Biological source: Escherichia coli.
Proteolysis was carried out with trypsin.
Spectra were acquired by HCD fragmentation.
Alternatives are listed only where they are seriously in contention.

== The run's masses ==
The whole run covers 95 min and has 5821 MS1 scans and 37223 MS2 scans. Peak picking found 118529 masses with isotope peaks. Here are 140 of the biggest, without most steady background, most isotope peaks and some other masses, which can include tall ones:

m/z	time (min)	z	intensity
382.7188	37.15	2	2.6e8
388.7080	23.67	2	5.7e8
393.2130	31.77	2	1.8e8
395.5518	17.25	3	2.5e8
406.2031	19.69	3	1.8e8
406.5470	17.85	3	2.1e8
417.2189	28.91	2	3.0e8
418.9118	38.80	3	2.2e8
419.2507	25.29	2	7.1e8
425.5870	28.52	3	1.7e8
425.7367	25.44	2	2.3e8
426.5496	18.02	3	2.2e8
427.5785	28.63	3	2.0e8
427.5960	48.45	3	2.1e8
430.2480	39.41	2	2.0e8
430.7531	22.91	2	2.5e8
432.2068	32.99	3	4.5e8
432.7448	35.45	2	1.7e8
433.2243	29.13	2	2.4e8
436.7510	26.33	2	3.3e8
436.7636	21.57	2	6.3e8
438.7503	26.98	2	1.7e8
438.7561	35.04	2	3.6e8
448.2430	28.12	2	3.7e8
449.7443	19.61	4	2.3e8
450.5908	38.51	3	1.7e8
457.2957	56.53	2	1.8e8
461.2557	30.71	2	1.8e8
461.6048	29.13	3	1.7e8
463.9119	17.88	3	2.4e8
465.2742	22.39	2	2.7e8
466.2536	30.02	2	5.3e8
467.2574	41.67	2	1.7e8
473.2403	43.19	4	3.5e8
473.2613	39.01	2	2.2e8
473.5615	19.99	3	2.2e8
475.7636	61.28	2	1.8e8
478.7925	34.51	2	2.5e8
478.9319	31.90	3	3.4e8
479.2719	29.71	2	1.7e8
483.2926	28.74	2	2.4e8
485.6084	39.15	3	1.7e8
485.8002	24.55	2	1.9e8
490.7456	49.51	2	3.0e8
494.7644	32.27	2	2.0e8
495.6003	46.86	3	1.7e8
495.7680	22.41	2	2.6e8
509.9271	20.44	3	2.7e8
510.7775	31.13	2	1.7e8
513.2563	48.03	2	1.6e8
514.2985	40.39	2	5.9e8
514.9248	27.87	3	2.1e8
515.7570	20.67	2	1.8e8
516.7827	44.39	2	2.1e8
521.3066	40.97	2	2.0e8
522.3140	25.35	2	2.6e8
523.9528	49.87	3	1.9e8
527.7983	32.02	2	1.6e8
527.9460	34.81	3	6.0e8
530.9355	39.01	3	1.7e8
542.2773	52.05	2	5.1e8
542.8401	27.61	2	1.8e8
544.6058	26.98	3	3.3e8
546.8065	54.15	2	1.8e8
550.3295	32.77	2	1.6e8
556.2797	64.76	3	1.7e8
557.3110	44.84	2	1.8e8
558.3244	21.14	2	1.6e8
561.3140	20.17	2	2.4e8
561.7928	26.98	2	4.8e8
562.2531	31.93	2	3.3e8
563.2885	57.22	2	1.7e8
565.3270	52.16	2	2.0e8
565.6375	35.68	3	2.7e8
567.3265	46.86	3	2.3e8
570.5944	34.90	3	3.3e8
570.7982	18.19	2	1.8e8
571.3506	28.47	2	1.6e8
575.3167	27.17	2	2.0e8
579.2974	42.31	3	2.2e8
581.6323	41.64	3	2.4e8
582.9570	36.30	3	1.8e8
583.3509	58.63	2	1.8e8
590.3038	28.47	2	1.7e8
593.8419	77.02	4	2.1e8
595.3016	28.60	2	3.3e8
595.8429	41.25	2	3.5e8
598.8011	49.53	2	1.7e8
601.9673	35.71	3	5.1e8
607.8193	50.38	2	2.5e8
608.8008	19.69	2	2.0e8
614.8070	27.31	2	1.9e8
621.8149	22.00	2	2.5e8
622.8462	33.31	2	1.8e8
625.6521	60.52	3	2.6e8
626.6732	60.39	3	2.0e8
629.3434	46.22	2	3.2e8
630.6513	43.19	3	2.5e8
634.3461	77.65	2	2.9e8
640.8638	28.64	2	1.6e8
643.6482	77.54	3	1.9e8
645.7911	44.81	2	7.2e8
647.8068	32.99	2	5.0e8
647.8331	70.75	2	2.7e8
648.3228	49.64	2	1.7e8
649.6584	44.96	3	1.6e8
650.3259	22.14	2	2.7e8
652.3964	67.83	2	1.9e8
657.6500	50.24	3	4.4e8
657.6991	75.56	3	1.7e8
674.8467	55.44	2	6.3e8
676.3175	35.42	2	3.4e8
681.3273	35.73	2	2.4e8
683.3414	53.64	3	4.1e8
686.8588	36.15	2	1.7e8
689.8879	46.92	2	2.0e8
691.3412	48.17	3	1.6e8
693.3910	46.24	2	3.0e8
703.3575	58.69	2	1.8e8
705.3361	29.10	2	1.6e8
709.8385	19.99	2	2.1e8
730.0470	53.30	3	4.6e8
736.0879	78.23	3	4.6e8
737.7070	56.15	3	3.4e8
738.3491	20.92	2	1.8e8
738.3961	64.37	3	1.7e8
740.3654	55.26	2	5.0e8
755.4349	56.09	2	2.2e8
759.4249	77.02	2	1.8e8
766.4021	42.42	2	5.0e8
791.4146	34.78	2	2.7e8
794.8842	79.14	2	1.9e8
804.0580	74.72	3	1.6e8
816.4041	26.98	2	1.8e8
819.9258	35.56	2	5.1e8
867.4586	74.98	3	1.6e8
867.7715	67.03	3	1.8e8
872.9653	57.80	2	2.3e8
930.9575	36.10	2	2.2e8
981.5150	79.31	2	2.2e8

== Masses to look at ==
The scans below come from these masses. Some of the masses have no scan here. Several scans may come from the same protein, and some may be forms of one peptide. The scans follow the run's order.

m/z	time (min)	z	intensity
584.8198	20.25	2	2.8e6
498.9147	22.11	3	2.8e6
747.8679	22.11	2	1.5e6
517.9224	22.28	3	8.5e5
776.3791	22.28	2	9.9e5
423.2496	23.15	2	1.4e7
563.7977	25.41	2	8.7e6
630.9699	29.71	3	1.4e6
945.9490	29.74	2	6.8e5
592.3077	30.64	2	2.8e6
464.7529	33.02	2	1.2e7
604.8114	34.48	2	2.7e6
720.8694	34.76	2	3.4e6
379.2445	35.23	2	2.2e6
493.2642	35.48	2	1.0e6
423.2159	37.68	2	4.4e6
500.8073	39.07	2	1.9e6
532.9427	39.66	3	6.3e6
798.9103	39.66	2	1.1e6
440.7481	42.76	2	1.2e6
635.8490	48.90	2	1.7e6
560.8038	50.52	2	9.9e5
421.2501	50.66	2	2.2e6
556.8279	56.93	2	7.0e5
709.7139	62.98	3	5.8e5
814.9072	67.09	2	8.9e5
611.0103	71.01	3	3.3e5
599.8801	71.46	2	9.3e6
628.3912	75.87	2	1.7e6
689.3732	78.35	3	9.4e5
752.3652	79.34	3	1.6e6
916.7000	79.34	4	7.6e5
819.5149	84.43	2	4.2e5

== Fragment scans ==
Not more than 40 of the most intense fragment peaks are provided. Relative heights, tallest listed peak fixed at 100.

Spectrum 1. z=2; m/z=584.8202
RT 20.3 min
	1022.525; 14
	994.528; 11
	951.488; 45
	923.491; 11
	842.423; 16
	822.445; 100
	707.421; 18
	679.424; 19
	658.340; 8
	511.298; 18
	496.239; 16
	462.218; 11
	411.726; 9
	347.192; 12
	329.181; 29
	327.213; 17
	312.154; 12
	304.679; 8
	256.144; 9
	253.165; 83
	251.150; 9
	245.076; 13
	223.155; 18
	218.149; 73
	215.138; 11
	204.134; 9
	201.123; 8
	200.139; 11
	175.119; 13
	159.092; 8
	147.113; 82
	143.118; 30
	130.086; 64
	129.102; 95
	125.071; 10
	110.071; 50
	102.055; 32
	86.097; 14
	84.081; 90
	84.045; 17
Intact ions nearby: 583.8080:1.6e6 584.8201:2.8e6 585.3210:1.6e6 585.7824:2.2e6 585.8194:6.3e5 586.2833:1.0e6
Peptide matches:
#1 [Carbamidomethyl]-LRPSPVDEAK - 70%
Fragment matches:
822.445 b7
129.102 y1-H2O
84.081 immonium K-NH3
147.113 y1
218.149 y2
130.086 y1-NH3
951.488 b8
102.055 immonium E
143.118 a1
329.181 y3-H2O
679.424 a6
707.421 b6
511.298 b4
327.213 b2
84.045 immonium E-H2O
842.423 y8
496.239 PSPVD internal
1022.525 b9
86.097 immonium L/I
245.076 DE internal
312.154 PVD internal
347.192 y3
462.218 y4
923.491 a8
200.139 y2-H2O
994.528 a9
411.726 b7^2
201.123 y2-NH3
304.679 b5^2
658.340 y6

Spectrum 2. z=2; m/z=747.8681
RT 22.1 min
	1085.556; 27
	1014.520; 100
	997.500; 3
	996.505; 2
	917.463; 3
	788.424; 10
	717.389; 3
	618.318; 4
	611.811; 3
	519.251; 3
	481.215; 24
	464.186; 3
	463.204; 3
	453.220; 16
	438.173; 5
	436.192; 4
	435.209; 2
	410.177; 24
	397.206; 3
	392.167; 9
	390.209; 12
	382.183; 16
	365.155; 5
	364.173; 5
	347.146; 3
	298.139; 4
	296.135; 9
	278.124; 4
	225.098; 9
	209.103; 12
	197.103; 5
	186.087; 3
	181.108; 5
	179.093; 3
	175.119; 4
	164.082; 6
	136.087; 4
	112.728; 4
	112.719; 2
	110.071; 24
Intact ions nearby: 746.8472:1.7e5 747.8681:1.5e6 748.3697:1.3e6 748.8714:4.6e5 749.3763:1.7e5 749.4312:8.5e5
Peptide matches:
#1 ANSHAPEAVVEGASR - 99%
Fragment matches:
1014.520 y10
1085.556 y11
410.177 b4
481.215 b5
110.071 immonium H
453.220 a5
382.183 a4
209.103 HA internal
390.209 y4
788.424 y8
225.098 SH internal
392.167 b4-H2O
296.135 SHA internal
181.108 HA-CO internal
197.103 SH-CO internal
175.119 y1
618.318 y6
278.124 SHA-H2O internal
298.139 APE internal
917.463 y9
186.087 b2
397.206 PEAV internal
464.186 b5-NH3
717.389 y7
463.204 b5-H2O
611.811 y12^2
519.251 y5
997.500 y10-NH3
996.505 y10-H2O

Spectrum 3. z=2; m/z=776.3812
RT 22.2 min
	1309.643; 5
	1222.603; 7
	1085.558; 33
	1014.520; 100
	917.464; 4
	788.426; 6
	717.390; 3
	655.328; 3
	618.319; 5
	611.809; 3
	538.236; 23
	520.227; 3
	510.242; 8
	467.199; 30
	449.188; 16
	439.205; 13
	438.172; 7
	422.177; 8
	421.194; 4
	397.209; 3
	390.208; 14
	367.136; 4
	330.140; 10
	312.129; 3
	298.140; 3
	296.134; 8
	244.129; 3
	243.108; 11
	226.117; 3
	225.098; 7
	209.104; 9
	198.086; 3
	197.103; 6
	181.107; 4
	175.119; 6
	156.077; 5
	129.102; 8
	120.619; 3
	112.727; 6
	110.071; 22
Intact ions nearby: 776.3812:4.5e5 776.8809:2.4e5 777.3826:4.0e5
Against scan 2, the neutral mass is about 57.03 Da heavier. Recurring here: scan 2's y4, y6, y7, y8, y9, y10, y11 and y12^2. Moved by the same mass: that scan's b2 to 243.108, b4 to 467.199, b5 to 538.236.
Peptide matches:
#1 [Carbamidomethyl]-ANSHAPEAVVEGASR - 70%
Fragment matches:
1014.520 y10
1085.558 y11
467.199 b4
538.236 b5
110.071 immonium H
449.188 b4-H2O
390.208 y4
439.205 a4
243.108 b2
330.140 b3
209.104 HA internal
296.134 SHA internal
510.242 a5
225.098 b2-H2O
175.119 y1
788.426 y8
1309.643 y13
618.319 y6
917.464 y9
181.107 HA-CO internal
655.328 y13^2
717.390 y7
397.209 PEAV internal
611.809 y12^2
298.140 APE internal
520.227 b5-H2O
312.129 b3-H2O

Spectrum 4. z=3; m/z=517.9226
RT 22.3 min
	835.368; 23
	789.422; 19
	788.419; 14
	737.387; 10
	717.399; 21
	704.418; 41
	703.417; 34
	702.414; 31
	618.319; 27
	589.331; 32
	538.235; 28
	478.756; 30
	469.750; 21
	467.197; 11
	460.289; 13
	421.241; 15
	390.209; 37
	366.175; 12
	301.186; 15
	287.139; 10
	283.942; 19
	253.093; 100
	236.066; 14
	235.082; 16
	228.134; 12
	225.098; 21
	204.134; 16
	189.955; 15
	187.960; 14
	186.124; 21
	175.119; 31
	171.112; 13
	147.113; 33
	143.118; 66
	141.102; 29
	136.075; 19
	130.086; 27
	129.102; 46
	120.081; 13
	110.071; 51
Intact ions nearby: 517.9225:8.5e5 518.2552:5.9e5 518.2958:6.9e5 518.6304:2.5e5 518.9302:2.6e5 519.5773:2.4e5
Compared with scan 2, the neutral mass is about 57.02 Da heavier. Shared peaks include that scan's y1, y4, y6 and y8. Moved by the same mass: scan 2's b4 to 467.197, b5 to 538.235.
Peptide matches:
#1 [Carbamidomethyl]-ANSHAPEAVVEGASR - 50%
#2 ANSH[Carbamidomethyl]APEAVVEGASR - 20%
Positional isomers that this scan does not fully resolve.
Fragment matches for the leading candidate:
110.071 immonium H
390.209 y4
175.119 y1
538.235 b5
618.319 y6
835.368 b8
225.098 b2-H2O
788.419 y8
467.197 b4

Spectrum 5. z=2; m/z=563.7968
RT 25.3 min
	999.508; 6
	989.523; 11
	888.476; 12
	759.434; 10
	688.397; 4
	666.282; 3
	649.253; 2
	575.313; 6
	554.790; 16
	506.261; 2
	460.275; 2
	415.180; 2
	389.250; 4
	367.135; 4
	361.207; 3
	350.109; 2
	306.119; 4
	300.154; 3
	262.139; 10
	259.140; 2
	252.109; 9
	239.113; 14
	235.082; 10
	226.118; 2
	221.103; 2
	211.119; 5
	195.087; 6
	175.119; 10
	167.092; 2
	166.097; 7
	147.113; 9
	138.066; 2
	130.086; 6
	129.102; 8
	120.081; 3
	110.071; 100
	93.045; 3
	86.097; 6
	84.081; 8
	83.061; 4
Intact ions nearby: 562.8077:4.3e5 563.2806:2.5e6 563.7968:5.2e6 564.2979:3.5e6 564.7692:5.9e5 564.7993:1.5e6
Peptide matches:
#1 HTEALGELTR - 99%
Fragment matches:
110.071 immonium H
554.790 parent-H2O^2
239.113 b2
888.476 y8
989.523 y9
175.119 y1
759.434 y7
575.313 y5
86.097 immonium L/I
211.119 a2
389.250 y3
688.397 y6
300.154 LGE internal
221.103 b2-H2O
259.140 y2-NH3

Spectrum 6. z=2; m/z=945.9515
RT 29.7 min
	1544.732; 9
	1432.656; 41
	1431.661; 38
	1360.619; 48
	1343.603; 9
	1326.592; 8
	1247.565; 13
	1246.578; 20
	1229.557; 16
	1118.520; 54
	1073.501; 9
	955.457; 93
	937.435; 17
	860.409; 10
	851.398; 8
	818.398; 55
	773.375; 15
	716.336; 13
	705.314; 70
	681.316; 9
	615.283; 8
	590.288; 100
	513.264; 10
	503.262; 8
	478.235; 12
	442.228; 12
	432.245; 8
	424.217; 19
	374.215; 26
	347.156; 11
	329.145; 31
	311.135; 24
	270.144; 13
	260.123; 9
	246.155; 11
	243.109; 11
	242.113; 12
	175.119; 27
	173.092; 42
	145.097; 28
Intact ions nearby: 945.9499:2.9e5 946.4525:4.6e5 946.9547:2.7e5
Peptide matches:
#1 TASSLANQYHIDSEQAR - 99%
Fragment matches:
590.288 y5
955.457 y8
705.314 y6
818.398 y7
1118.520 y9
1360.619 y11
173.092 b2
1432.656 y12 M+1
1431.661 y12
329.145 b4-H2O
145.097 a2
175.119 y1
374.215 y3
1246.578 y10
937.435 parent-NH3^2
1229.557 y10-NH3
773.375 b8
716.336 y12^2
442.228 b5-H2O
242.113 b3-H2O
478.235 y8^2
243.109 NQ internal
347.156 b4
246.155 y2
513.264 b6-H2O
1343.603 y11-NH3
1544.732 y13
260.123 b3
1073.501 b10
851.398 y15-NH3^2
503.262 y4
615.283 y10-NH3^2

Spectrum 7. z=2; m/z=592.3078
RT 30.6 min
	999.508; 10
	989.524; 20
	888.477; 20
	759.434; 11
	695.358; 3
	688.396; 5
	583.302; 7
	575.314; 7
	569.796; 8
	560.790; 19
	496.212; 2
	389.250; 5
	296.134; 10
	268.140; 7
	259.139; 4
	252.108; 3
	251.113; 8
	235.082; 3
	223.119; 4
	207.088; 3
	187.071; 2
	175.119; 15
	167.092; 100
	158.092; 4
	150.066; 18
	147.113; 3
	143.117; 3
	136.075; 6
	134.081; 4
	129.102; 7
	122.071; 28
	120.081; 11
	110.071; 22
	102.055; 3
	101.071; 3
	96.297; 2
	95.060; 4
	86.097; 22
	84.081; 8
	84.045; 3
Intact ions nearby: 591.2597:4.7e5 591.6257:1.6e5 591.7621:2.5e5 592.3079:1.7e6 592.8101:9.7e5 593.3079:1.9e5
Against scan 5, the neutral mass is about 57.02 Da heavier. The peaks in common include scan 5's y1, y3, y5, y6, y7, y8 and y9. Moved by the same mass: scan 5's b2 to 296.134.
Peptide matches:
#1 [Carbamidomethyl]-HTEALGELTR - 65%
#2 H[Carbamidomethyl]TEALGELTR - 20%
Positional isomers that this scan does not fully resolve.
Fragment matches for the leading candidate:
167.092 a1
86.097 immonium L/I
110.071 immonium H
989.524 y9
888.477 y8
175.119 y1
759.434 y7
296.134 b2
583.302 parent-H2O^2
268.140 a2
575.314 y5
389.250 y3
688.396 y6
158.092 y1-NH3
259.139 y2-NH3
84.045 immonium E-H2O
102.055 immonium E
496.212 b4
187.071 GE internal

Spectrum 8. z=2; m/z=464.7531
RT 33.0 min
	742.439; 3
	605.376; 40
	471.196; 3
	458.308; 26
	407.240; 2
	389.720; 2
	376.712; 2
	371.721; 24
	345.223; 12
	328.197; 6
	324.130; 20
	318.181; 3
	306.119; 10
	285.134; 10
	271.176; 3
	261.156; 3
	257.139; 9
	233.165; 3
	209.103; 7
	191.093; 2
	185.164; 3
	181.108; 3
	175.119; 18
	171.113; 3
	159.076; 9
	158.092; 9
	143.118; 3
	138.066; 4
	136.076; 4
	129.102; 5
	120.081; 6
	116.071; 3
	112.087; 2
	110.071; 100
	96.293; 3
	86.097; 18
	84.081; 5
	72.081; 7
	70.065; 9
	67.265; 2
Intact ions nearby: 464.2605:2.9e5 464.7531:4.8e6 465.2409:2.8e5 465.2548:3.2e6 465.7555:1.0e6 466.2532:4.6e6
Peptide matches:
#1 DAHFIGLR - 99%
Fragment matches:
110.071 immonium H
605.376 y5
458.308 y4
371.721 y6^2
324.130 b3
175.119 y1
86.097 immonium L/I
345.223 y3
285.134 HF internal
306.119 b3-H2O
257.139 HF-CO internal
159.076 a2
158.092 y1-NH3
209.103 AH internal
120.081 immonium F
328.197 y3-NH3
318.181 FIG internal
143.118 IG-CO internal
271.176 y2-NH3
171.113 IG internal
471.196 b4
742.439 y6
181.108 AH-CO internal
112.087 immonium R-NH3
407.240 y7^2

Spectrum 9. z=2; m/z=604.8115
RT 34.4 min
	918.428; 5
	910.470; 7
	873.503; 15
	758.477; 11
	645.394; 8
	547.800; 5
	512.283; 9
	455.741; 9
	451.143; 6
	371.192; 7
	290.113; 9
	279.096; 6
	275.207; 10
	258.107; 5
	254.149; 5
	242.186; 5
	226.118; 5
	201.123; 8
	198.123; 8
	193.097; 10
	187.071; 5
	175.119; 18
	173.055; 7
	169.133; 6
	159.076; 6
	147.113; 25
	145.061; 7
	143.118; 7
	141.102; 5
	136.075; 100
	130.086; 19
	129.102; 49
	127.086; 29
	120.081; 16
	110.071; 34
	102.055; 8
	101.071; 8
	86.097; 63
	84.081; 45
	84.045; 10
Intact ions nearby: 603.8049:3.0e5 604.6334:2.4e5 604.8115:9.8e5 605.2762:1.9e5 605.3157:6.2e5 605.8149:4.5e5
Peptide matches:
#1 N[Deamidated]GYDLEQLKK - 98%
Fragment matches:
136.075 immonium Y
86.097 immonium L/I
129.102 y1-H2O
84.081 immonium K-NH3
147.113 y1
130.086 y1-NH3
873.503 y7
758.477 y6
275.207 y2
84.045 immonium E-H2O
101.071 immonium Q
645.394 y5
102.055 immonium E
371.192 LEQ internal
173.055 b2
145.061 a2
451.143 b4
279.096 YD internal
242.186 LK internal
258.107 EQ internal

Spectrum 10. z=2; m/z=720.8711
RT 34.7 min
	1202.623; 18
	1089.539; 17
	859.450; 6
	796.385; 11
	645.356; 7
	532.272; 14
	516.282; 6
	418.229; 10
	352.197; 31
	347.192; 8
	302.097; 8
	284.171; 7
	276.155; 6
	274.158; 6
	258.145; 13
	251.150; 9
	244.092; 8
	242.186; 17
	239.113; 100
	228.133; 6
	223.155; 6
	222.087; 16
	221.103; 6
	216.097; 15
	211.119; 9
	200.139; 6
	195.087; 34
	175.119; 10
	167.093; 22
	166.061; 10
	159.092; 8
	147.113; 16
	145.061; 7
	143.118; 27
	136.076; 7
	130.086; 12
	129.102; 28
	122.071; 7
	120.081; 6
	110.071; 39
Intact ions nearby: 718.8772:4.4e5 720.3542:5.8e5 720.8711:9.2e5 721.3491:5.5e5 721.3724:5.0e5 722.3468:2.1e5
Peptide matches:
#1 THLTEDVINAAEK - 99%
Fragment matches:
239.113 b2
110.071 immonium H
352.197 b3
129.102 y1-H2O
1202.623 y11
1089.539 y10
147.113 y1
532.272 y5
258.145 y2-H2O
130.086 y1-NH3
796.385 b7
418.229 y4
251.150 HL internal
211.119 a2
347.192 y3
645.356 y6
276.155 y2
221.103 b2-H2O
223.155 HL-CO internal
228.133 IN internal
859.450 y8
200.139 IN-CO internal

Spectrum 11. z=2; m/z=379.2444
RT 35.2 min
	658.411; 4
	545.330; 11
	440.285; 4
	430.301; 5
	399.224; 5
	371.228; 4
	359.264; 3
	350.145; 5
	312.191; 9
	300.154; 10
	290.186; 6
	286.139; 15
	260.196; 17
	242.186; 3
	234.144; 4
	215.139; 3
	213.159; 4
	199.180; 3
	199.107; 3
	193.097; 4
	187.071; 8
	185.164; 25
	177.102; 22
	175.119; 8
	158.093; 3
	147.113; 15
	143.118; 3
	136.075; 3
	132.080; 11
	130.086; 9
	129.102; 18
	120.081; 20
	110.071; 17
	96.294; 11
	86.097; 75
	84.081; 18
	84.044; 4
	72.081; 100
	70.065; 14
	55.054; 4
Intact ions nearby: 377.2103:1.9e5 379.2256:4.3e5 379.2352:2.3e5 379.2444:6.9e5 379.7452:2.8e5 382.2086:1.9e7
Peptide matches:
#1 VLDAVLK - 99%
Fragment matches:
72.081 immonium V
86.097 immonium L/I
185.164 a2
129.102 y1-H2O
84.081 immonium K-NH3
260.196 y2
286.139 DAV internal
147.113 y1
545.330 y5
300.154 LDA internal
130.086 y1-NH3
187.071 DA internal
430.301 y4
399.224 b4
213.159 b2
371.228 a4
658.411 y6
242.186 y2-H2O
359.264 y3

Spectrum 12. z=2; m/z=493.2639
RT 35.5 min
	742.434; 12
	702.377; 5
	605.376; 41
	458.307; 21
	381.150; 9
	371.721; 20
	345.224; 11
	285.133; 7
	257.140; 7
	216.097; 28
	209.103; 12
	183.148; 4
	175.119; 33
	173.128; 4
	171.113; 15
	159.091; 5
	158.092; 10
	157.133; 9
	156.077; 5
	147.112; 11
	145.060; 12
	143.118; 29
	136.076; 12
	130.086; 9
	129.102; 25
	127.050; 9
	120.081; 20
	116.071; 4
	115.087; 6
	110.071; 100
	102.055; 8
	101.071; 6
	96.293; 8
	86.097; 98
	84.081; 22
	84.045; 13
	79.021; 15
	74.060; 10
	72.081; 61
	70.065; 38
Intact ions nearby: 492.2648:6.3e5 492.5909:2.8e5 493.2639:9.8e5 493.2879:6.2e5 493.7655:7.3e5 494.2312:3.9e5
Against scan 8, this peptide measures about 57.02 Da heavier. Recurring here: scan 8's y1, y3, y4, y5, y6 and y6^2. Moved by the same mass: scan 8's b3 to 381.150.
Peptide matches:
#1 [Carbamidomethyl]-DAHFIGLR - 60%
#2 D[Carbamidomethyl]AHFIGLR - 10%
Positional isomers that this scan does not fully resolve.
Fragment matches for the leading candidate:
110.071 immonium H
86.097 immonium L/I
605.376 y5
175.119 y1
143.118 IG-CO internal
216.097 a2
458.307 y4
120.081 immonium F
371.721 y6^2
171.113 IG internal
145.060 a1
209.103 AH internal
742.434 y6
345.224 y3
158.092 y1-NH3
381.150 b3
257.140 HF-CO internal
285.133 HF internal

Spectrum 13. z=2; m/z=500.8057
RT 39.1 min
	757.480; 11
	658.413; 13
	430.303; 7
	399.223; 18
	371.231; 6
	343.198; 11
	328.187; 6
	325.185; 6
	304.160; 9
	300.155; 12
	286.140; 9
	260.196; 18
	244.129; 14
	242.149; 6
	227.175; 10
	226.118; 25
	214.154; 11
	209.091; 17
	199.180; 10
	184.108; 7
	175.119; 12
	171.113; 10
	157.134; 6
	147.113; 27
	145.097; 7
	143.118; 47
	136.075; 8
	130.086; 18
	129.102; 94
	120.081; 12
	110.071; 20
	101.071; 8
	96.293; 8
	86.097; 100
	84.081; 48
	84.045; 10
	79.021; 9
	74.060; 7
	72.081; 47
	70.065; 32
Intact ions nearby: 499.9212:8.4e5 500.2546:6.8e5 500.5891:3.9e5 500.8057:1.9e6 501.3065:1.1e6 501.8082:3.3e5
Compared with scan 11, the neutral mass is about 243.12 Da heavier. Recurring here: that scan's y1, y2, y4 and y6.
Peptide matches:
#1 DKVLDAVLK - 99%
Fragment matches:
86.097 immonium L/I
129.102 y1-H2O
84.081 immonium K-NH3
72.081 immonium V
147.113 y1
226.118 b2-H2O
260.196 y2
399.223 VLDA internal
130.086 y1-NH3
244.129 b2
658.413 y6
300.155 LDA internal
757.480 y7
343.198 b3
286.140 DAV internal
430.303 y4
328.187 VLD internal
325.185 b3-H2O

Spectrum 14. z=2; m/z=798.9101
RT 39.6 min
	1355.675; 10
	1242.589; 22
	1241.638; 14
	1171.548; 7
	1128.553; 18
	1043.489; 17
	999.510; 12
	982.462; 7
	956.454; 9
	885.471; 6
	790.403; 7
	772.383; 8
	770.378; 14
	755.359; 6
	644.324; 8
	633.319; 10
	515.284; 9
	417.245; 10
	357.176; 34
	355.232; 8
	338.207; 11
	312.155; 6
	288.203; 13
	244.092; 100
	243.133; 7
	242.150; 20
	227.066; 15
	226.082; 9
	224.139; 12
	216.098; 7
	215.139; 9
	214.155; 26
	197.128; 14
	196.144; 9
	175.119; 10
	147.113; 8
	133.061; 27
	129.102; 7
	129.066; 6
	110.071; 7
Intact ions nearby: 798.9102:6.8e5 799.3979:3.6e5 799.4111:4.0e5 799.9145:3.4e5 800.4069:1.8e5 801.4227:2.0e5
Peptide matches:
#1 QLIAQSWHTDEIR - 99%
Fragment matches:
214.155 a2
1242.589 y10
242.150 b2
1043.489 y8
770.378 y6
288.203 y2
224.139 b2-H2O
338.207 b3-NH3
417.245 y3
1355.675 y11
175.119 y1
633.319 y5
956.454 y7
355.232 b3
110.071 immonium H
790.403 parent-NH3^2
1171.548 y9

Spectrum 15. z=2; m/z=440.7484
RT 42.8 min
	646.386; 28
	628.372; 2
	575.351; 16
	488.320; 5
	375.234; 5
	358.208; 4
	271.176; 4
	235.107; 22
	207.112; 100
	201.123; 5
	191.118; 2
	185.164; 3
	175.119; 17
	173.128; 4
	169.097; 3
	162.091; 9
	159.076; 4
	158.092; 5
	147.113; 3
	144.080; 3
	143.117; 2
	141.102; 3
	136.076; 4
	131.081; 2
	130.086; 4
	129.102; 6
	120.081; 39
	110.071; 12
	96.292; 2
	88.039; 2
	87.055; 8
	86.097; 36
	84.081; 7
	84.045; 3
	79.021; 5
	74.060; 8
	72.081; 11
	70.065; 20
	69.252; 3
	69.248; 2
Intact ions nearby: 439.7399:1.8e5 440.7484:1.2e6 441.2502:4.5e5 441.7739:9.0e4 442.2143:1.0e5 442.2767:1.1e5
Peptide matches:
#1 SFASLSLR - 99%
Fragment matches:
207.112 a2
120.081 immonium F
86.097 immonium L/I
646.386 y6
235.107 b2
175.119 y1
575.351 y5
375.234 y3
201.123 SL internal
158.092 y1-NH3
488.320 y4
358.208 y3-NH3
159.076 AS internal
271.176 y2-NH3
173.128 SL-CO internal
131.081 AS-CO internal
628.372 y6-H2O

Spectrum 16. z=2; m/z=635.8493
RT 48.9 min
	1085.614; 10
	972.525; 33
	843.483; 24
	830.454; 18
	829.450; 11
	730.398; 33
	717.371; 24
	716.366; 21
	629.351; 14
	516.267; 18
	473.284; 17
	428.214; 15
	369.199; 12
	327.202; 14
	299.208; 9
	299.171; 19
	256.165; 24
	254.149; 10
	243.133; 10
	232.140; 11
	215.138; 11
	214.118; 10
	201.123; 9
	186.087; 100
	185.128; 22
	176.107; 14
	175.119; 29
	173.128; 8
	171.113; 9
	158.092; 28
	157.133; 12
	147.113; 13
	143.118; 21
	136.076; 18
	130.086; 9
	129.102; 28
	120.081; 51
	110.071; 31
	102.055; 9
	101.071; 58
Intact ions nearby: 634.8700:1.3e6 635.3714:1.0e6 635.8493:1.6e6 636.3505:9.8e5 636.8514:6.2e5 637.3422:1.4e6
Peptide matches:
#1 [Carbamidomethyl]-AGIELTLFHGR - 70%
Fragment matches:
186.087 b2
101.071 a1
120.081 immonium F
730.398 y6
972.525 y8
110.071 immonium H
175.119 y1
158.092 a2
843.483 y7
143.118 GI-CO internal
299.171 b3
516.267 y4
428.214 b4
629.351 y5
369.199 y3
215.138 LT internal
232.140 y2
243.133 IE internal
1085.614 y9
171.113 GI internal
102.055 immonium E

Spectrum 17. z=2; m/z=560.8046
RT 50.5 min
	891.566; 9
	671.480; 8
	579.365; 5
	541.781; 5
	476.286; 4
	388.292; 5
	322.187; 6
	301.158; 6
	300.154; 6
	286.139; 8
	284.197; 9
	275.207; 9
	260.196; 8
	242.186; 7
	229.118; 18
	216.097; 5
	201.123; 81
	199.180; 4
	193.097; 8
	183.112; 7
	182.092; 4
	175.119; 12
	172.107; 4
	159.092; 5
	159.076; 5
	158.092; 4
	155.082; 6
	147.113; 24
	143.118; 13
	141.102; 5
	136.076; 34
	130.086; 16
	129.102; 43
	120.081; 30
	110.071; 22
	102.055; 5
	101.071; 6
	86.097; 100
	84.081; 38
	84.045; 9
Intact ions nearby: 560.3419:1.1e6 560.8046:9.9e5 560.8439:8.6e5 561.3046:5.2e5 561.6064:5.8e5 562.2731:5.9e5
Peptide matches:
#1 QALNATDFLK - 60%
Fragment matches:
86.097 immonium L/I
129.102 y1-H2O
84.081 immonium K-NH3
120.081 immonium F
147.113 y1
130.086 y1-NH3
84.045 immonium Q-NH3
260.196 y2
242.186 y2-H2O
101.071 a1
172.107 a2
182.092 b2-H2O

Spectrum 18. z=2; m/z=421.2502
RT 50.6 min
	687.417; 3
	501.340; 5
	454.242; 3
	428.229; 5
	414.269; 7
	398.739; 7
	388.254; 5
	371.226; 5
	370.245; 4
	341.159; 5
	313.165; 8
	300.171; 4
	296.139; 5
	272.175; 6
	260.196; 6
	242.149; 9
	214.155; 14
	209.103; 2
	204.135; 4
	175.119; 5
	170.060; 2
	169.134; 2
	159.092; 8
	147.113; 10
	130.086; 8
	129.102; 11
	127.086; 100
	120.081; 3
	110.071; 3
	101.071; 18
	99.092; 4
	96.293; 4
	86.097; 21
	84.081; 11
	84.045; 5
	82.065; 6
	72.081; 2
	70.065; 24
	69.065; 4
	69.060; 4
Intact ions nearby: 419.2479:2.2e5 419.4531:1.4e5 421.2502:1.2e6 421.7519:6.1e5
Peptide matches: unknown

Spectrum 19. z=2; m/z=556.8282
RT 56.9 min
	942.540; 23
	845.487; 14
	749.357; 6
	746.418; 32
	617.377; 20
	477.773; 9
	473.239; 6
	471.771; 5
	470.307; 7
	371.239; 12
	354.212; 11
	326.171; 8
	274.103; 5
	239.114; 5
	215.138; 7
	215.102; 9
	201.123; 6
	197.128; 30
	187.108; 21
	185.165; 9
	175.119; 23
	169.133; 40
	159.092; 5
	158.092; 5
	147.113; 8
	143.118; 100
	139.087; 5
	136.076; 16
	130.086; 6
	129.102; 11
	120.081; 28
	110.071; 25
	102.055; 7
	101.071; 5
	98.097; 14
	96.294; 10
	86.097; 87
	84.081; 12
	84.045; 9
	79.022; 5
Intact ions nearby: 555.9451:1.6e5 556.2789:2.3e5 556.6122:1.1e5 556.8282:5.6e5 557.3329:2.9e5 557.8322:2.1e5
Peptide matches:
#1 [Carbamidomethyl]-LPVEFVPVR - 90%
Fragment matches:
143.118 a1
86.097 immonium L/I
169.133 PV-CO internal
746.418 y6
197.128 PV internal
120.081 immonium F
175.119 y1
942.540 y8
617.377 y5
845.487 y7
371.239 y3
354.212 y3-NH3
84.045 immonium E-H2O
326.171 PVE internal
470.307 y4
102.055 immonium E
473.239 PVEF internal
471.771 y8^2
158.092 y1-NH3

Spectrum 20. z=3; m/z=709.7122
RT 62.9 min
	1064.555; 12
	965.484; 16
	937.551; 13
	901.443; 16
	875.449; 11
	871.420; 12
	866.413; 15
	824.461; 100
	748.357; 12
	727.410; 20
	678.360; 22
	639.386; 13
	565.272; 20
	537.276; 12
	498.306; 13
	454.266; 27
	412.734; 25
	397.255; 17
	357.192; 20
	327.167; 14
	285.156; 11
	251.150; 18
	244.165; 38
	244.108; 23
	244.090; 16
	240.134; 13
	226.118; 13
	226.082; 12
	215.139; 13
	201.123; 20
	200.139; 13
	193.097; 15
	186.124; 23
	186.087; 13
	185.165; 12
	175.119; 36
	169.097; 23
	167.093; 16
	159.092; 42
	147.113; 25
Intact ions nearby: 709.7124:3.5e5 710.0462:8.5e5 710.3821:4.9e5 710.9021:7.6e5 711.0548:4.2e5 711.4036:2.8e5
Peptide matches:
#1 WGLIQTGDVGYLPTQTHLK - 99%
Fragment matches:
824.461 y7
159.092 immonium W
147.113 y1
412.734 y7^2
244.108 b2
678.360 PTQTHL internal
357.192 b3
727.410 y6
565.272 PTQTH internal
397.255 y3
327.167 PTQ internal
937.551 y8
498.306 y4

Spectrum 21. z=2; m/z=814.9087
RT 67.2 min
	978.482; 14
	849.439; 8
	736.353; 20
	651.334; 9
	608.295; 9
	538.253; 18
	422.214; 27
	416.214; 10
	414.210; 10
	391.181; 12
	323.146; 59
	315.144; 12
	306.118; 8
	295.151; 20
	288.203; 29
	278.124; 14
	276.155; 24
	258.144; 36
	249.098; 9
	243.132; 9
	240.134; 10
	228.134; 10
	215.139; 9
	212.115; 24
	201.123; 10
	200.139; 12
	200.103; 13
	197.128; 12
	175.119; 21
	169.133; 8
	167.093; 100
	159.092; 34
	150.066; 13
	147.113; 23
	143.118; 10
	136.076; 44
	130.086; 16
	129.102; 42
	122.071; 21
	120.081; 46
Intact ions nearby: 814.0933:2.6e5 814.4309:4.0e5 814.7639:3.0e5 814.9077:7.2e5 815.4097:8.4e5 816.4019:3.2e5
Peptide matches:
#1 H[Carbamidomethyl]QVWQIEIFDEK - 40%
#2 [Carbamidomethyl]-HQVWQIEIFDEK - 30%
Positional isomers that this scan does not fully resolve.
Fragment matches for the leading candidate:
167.093 a1
323.146 b2
120.081 immonium F
129.102 y1-H2O
258.144 y2-H2O
159.092 immonium W
422.214 b3
276.155 y2
147.113 y1
736.353 b5
295.151 a2
538.253 y4
130.086 y1-NH3
978.482 b7
391.181 y3
200.139 QV-CO internal
315.144 WQ internal
416.214 b6-H2O^2
228.134 QV internal
414.210 QVW internal
608.295 b4
243.132 IE internal
651.334 y5
215.139 IE-CO internal
306.118 b2-NH3
849.439 b6

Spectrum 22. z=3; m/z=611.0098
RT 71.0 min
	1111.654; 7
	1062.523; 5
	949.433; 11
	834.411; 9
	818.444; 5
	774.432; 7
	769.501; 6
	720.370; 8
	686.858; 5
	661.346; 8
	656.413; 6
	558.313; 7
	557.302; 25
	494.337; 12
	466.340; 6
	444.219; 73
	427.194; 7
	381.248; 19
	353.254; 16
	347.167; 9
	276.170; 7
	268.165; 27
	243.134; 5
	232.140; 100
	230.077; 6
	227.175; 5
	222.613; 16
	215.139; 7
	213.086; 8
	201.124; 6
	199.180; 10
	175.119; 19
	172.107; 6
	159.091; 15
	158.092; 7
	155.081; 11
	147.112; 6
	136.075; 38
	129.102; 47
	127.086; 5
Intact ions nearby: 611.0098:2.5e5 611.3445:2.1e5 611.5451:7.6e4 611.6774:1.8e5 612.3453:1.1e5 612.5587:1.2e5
Peptide matches:
#1 FKPGLILLDNYLPDGR - 99%
Fragment matches:
232.140 y2
444.219 y4
136.075 immonium Y
268.165 PGL internal
557.302 y5
381.248 PGLI internal
175.119 y1
222.613 y4^2
494.337 PGLIL internal
155.081 PG internal
949.433 y8
199.180 LI-CO internal
347.167 y3
834.411 y7
213.086 PD internal
720.370 y6
276.170 b2
1111.654 b10
158.092 y1-NH3
427.194 y4-NH3
656.413 b6
769.501 b7
230.077 DN internal
227.175 LI internal
127.086 PG-CO internal
1062.523 y9

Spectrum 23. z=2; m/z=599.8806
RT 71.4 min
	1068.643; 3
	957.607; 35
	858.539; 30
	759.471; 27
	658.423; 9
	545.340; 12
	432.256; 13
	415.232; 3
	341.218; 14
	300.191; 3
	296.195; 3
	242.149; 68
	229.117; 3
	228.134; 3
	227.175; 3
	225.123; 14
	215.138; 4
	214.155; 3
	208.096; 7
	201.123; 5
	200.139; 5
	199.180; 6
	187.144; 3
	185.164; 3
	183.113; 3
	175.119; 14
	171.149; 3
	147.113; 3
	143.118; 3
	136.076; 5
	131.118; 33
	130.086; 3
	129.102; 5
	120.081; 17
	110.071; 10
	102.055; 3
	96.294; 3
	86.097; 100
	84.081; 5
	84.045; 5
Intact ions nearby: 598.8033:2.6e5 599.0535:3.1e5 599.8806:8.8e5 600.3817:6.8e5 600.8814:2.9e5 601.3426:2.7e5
Peptide matches:
#1 LQVVTLLGSLR - 99%
Fragment matches:
86.097 immonium L/I
242.149 b2
957.607 y9
858.539 y8
759.471 y7
175.119 y1
341.218 b3
225.123 b2-NH3
432.256 y4
545.340 y5
658.423 y6
199.180 LL-CO internal
84.045 immonium Q-NH3
200.139 QV-CO internal
201.123 VT internal
215.138 TL internal
228.134 QV internal
227.175 LL internal
300.191 VVT internal
183.113 VT-H2O internal
415.232 y4-NH3
214.155 a2
1068.643 y10-NH3
187.144 TL-CO internal

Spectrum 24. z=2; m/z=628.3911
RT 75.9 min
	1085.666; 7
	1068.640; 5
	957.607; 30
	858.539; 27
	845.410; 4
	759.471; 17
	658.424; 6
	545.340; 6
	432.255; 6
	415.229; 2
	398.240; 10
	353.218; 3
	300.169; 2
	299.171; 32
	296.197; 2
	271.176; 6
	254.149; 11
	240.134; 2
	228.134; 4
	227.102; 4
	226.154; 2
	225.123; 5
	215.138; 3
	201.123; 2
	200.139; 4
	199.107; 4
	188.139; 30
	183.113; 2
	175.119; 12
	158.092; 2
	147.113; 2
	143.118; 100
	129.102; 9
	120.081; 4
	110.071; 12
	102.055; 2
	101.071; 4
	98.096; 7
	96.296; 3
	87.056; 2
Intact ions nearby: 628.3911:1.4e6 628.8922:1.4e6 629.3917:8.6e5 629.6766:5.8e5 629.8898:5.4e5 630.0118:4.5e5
Compared with scan 23, the neutral mass is about 57.02 Da heavier. The peaks in common include that scan's y1, y4, y5, y6, y7, y8 and y9. Moved by the same mass: that scan's b2 to 299.171, b3 to 398.240.
Peptide matches:
#1 [Carbamidomethyl]-LQVVTLLGSLR - 85%
Fragment matches:
143.118 a1
299.171 b2
957.607 y9
858.539 y8
759.471 y7
175.119 y1
398.240 b3
1085.666 y10
545.340 y5
432.255 y4
271.176 a2
658.424 y6
1068.640 y10-NH3
101.071 immonium Q
200.139 QV-CO internal
228.134 QV internal
215.138 TL internal
415.229 y4-NH3
183.113 VT-H2O internal
158.092 y1-NH3
201.123 VT internal

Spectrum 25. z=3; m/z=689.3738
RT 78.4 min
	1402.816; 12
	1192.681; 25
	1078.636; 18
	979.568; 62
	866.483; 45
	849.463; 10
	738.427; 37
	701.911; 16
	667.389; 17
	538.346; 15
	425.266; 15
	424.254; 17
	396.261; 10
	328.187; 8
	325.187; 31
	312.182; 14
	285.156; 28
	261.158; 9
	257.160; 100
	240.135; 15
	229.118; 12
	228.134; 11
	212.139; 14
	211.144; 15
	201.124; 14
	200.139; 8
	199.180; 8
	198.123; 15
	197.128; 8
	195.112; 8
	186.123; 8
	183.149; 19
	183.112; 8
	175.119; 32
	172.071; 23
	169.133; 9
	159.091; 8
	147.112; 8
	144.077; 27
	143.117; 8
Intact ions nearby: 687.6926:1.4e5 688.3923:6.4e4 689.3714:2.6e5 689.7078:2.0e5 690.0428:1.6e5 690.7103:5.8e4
Peptide matches:
#1 [Carbamidomethyl]-NIYTDPLNVLQAELLHR - 90%
Fragment matches:
257.160 a2
979.568 y8
866.483 y7
738.427 y6
175.119 y1
325.187 PLN internal
285.156 b2
144.077 a1
1192.681 y10
172.071 b1
183.149 PL-CO internal
1078.636 y9
424.254 PLNV internal
667.389 y5
701.911 y12^2
211.144 PL internal
425.266 y3
538.346 y4
312.182 y2
1402.816 y12
228.134 LN internal
849.463 y7-NH3
200.139 LN-CO internal

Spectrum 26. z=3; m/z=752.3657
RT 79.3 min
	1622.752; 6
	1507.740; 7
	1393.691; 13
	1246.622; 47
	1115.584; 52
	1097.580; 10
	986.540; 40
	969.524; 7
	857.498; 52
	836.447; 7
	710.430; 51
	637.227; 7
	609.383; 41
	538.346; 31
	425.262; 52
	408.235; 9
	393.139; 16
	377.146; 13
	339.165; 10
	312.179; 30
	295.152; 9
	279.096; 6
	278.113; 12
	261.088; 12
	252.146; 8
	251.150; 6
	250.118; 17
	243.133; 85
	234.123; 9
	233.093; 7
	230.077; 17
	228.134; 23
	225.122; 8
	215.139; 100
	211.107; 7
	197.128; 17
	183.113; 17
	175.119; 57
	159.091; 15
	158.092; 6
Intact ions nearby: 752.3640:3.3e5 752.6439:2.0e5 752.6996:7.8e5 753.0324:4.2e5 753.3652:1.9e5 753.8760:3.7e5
Peptide matches:
#1 LELNYDNFMEEFTAILHR - 99%
Fragment matches:
215.139 a2
243.133 b2
175.119 y1
857.498 y7
425.262 y3
1115.584 y9
710.430 y6
1246.622 y10
609.383 y5
986.540 y8
538.346 y4
312.179 y2
228.134 LN internal
230.077 DN internal
250.118 NY-CO internal
393.139 NYD internal
377.146 DNF internal
1393.691 y11
261.088 ME internal
278.113 NY internal
1097.580 y9-H2O
408.235 y3-NH3
295.152 y2-NH3
225.122 b2-H2O
1507.740 y12
233.093 ME-CO internal
251.150 LH internal
279.096 YD internal
1622.752 y13
158.092 y1-NH3

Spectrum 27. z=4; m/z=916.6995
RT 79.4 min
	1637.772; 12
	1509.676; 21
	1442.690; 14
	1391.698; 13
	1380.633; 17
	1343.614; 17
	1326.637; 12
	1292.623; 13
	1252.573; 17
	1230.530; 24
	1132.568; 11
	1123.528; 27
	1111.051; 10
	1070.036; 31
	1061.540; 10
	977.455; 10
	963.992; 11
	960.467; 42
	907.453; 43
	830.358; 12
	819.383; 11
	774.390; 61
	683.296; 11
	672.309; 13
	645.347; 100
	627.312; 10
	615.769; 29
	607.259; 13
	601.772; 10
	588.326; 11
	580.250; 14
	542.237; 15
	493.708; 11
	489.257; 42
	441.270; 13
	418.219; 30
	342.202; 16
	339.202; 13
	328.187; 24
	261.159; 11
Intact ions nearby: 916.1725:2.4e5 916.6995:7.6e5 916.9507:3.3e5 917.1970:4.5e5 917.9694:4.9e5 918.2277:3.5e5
Peptide matches:
#1 FPHDWFSQNALVLLDLEKEQEYWEGVAGWR selected as M+1 - 99%
Fragment matches:
645.347 y6
774.390 y7
489.257 y4
960.467 y8
418.219 y3
615.769 b10^2
1123.528 y9
1230.530 b10
1509.676 y12
1343.614 b11
1380.633 y11
1252.573 y10
342.202 LLD internal
580.250 b9^2
1442.690 b12
441.270 VLLD internal
607.259 b10-NH3^2
672.309 b11^2
830.358 b6
1637.772 y13
588.326 y5
683.296 b5
819.383 y13^2
1111.051 y18^2

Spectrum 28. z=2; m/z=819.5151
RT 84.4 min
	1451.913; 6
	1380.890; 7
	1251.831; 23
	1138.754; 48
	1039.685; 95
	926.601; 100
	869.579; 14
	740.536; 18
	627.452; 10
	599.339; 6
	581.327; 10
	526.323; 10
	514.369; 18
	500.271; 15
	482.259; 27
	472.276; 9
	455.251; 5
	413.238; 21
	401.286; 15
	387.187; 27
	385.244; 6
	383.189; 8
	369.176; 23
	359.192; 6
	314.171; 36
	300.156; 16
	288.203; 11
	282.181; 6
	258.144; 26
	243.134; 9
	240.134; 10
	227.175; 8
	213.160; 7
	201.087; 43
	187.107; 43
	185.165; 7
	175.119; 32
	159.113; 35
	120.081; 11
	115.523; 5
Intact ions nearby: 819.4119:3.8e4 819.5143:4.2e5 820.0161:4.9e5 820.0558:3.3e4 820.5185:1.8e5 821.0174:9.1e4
Peptide matches:
#1 SVAELVIGELLLLLR - 99%
Fragment matches:
926.601 y8
1039.685 y9
1138.754 y10
187.107 b2
201.087 AE internal
314.171 AEL internal
159.113 a2
175.119 y1
387.187 b4
482.259 b5-H2O
258.144 b3
369.176 b4-H2O
1251.831 y11
413.238 VAEL internal
740.536 y6
514.369 y4
300.156 VAE internal
500.271 b5
401.286 y3
869.579 y7
288.203 y2
627.452 y5
581.327 b6-H2O
240.134 b3-H2O
243.134 EL internal
472.276 a5
227.175 LL internal
185.165 LV-CO internal
213.160 LV internal
1380.890 y12
599.339 b6
1451.913 y13
359.192 a4

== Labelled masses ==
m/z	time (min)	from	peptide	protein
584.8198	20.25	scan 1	[Carbamidomethyl]-LRPSPVDEAK (uncertain)	ppc, if the peptide is right
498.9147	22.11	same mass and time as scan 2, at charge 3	ANSHAPEAVVEGASR	tolQ
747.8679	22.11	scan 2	ANSHAPEAVVEGASR	tolQ
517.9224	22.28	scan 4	[Carbamidomethyl]-ANSHAPEAVVEGASR (uncertain)	tolQ, if the peptide is right
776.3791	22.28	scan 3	[Carbamidomethyl]-ANSHAPEAVVEGASR (uncertain)	tolQ, if the peptide is right
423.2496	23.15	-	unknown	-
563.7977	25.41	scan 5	HTEALGELTR	ppc
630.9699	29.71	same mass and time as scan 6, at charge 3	TASSLANQYHIDSEQAR	ppx
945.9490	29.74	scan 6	TASSLANQYHIDSEQAR	ppx
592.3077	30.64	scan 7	[Carbamidomethyl]-HTEALGELTR (site uncertain)	ppc
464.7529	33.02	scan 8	DAHFIGLR	serA
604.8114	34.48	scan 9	N[Deamidated]GYDLEQLKK	hisF
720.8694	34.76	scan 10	THLTEDVINAAEK	serA
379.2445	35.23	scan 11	VLDAVLK	malP
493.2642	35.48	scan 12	[Carbamidomethyl]-DAHFIGLR (uncertain)	serA, if the peptide is right
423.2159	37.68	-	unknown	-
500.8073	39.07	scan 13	DKVLDAVLK	malP
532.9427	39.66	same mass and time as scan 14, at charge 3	QLIAQSWHTDEIR	ppc
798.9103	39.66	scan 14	QLIAQSWHTDEIR	ppc
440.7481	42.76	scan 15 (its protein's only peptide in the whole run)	SFASLSLR	fabR (rests on one peptide)
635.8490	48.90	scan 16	[Carbamidomethyl]-AGIELTLFHGR (uncertain)	ppc, if the peptide is right
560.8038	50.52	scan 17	QALNATDFLK (uncertain)	ppx, if the peptide is right
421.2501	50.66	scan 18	unknown	-
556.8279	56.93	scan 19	[Carbamidomethyl]-LPVEFVPVR	ppc
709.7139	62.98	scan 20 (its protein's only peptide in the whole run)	WGLIQTGDVGYLPTQTHLK	uacF (rests on one peptide)
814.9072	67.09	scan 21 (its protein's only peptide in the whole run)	H[Carbamidomethyl]QVWQIEIFDEK (only a guess)	menI, if the peptide is right (rests on one peptide)
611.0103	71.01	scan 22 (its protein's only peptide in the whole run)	FKPGLILLDNYLPDGR	dpiA (rests on one peptide)
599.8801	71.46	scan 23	LQVVTLLGSLR	chrR
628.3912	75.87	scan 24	[Carbamidomethyl]-LQVVTLLGSLR	chrR
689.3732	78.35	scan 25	[Carbamidomethyl]-NIYTDPLNVLQAELLHR	ppc
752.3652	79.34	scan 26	LELNYDNFMEEFTAILHR	tolQ
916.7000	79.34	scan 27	FPHDWFSQNALVLLDLEKEQEYWEGVAGWR selected as M+1	ppx
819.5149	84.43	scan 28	SVAELVIGELLLLLR	serA

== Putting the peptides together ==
- Scans 2 and 26: 2 peptides of Tol-Pal system protein TolQ (tolQ, P0ABV0). These scans cover residues 96-110 and 202-219 of its 230 residues. Scans 3 and 4 may belong here too.
- Scans 5, 7, 14, 19 and 25: 4 peptides of Phosphoenolpyruvate carboxylase (ppc, P00864). These scans cover residues 180-192, 236-244, 402-411 and 833-849 of its 883 residues. Scans 1 and 16 may belong here too.
- Scans 6 and 27: 2 peptides of Exopolyphosphatase (ppx, P0AFL8). These scans cover residues 318-334 and 471-500 of its 513 residues. Scan 17 may belong here too.
- Scans 8, 10 and 28: 3 peptides of D-3-phosphoglycerate dehydrogenase (serA, P0A9T2). These scans cover residues 53-60, 63-75 and 111-125 of its 410 residues. Scan 12 may belong here too.
- Scans 11 and 13: 2 peptides of Maltodextrin phosphorylase (malP, P00490). These scans cover residues 701-709 of its 797 residues.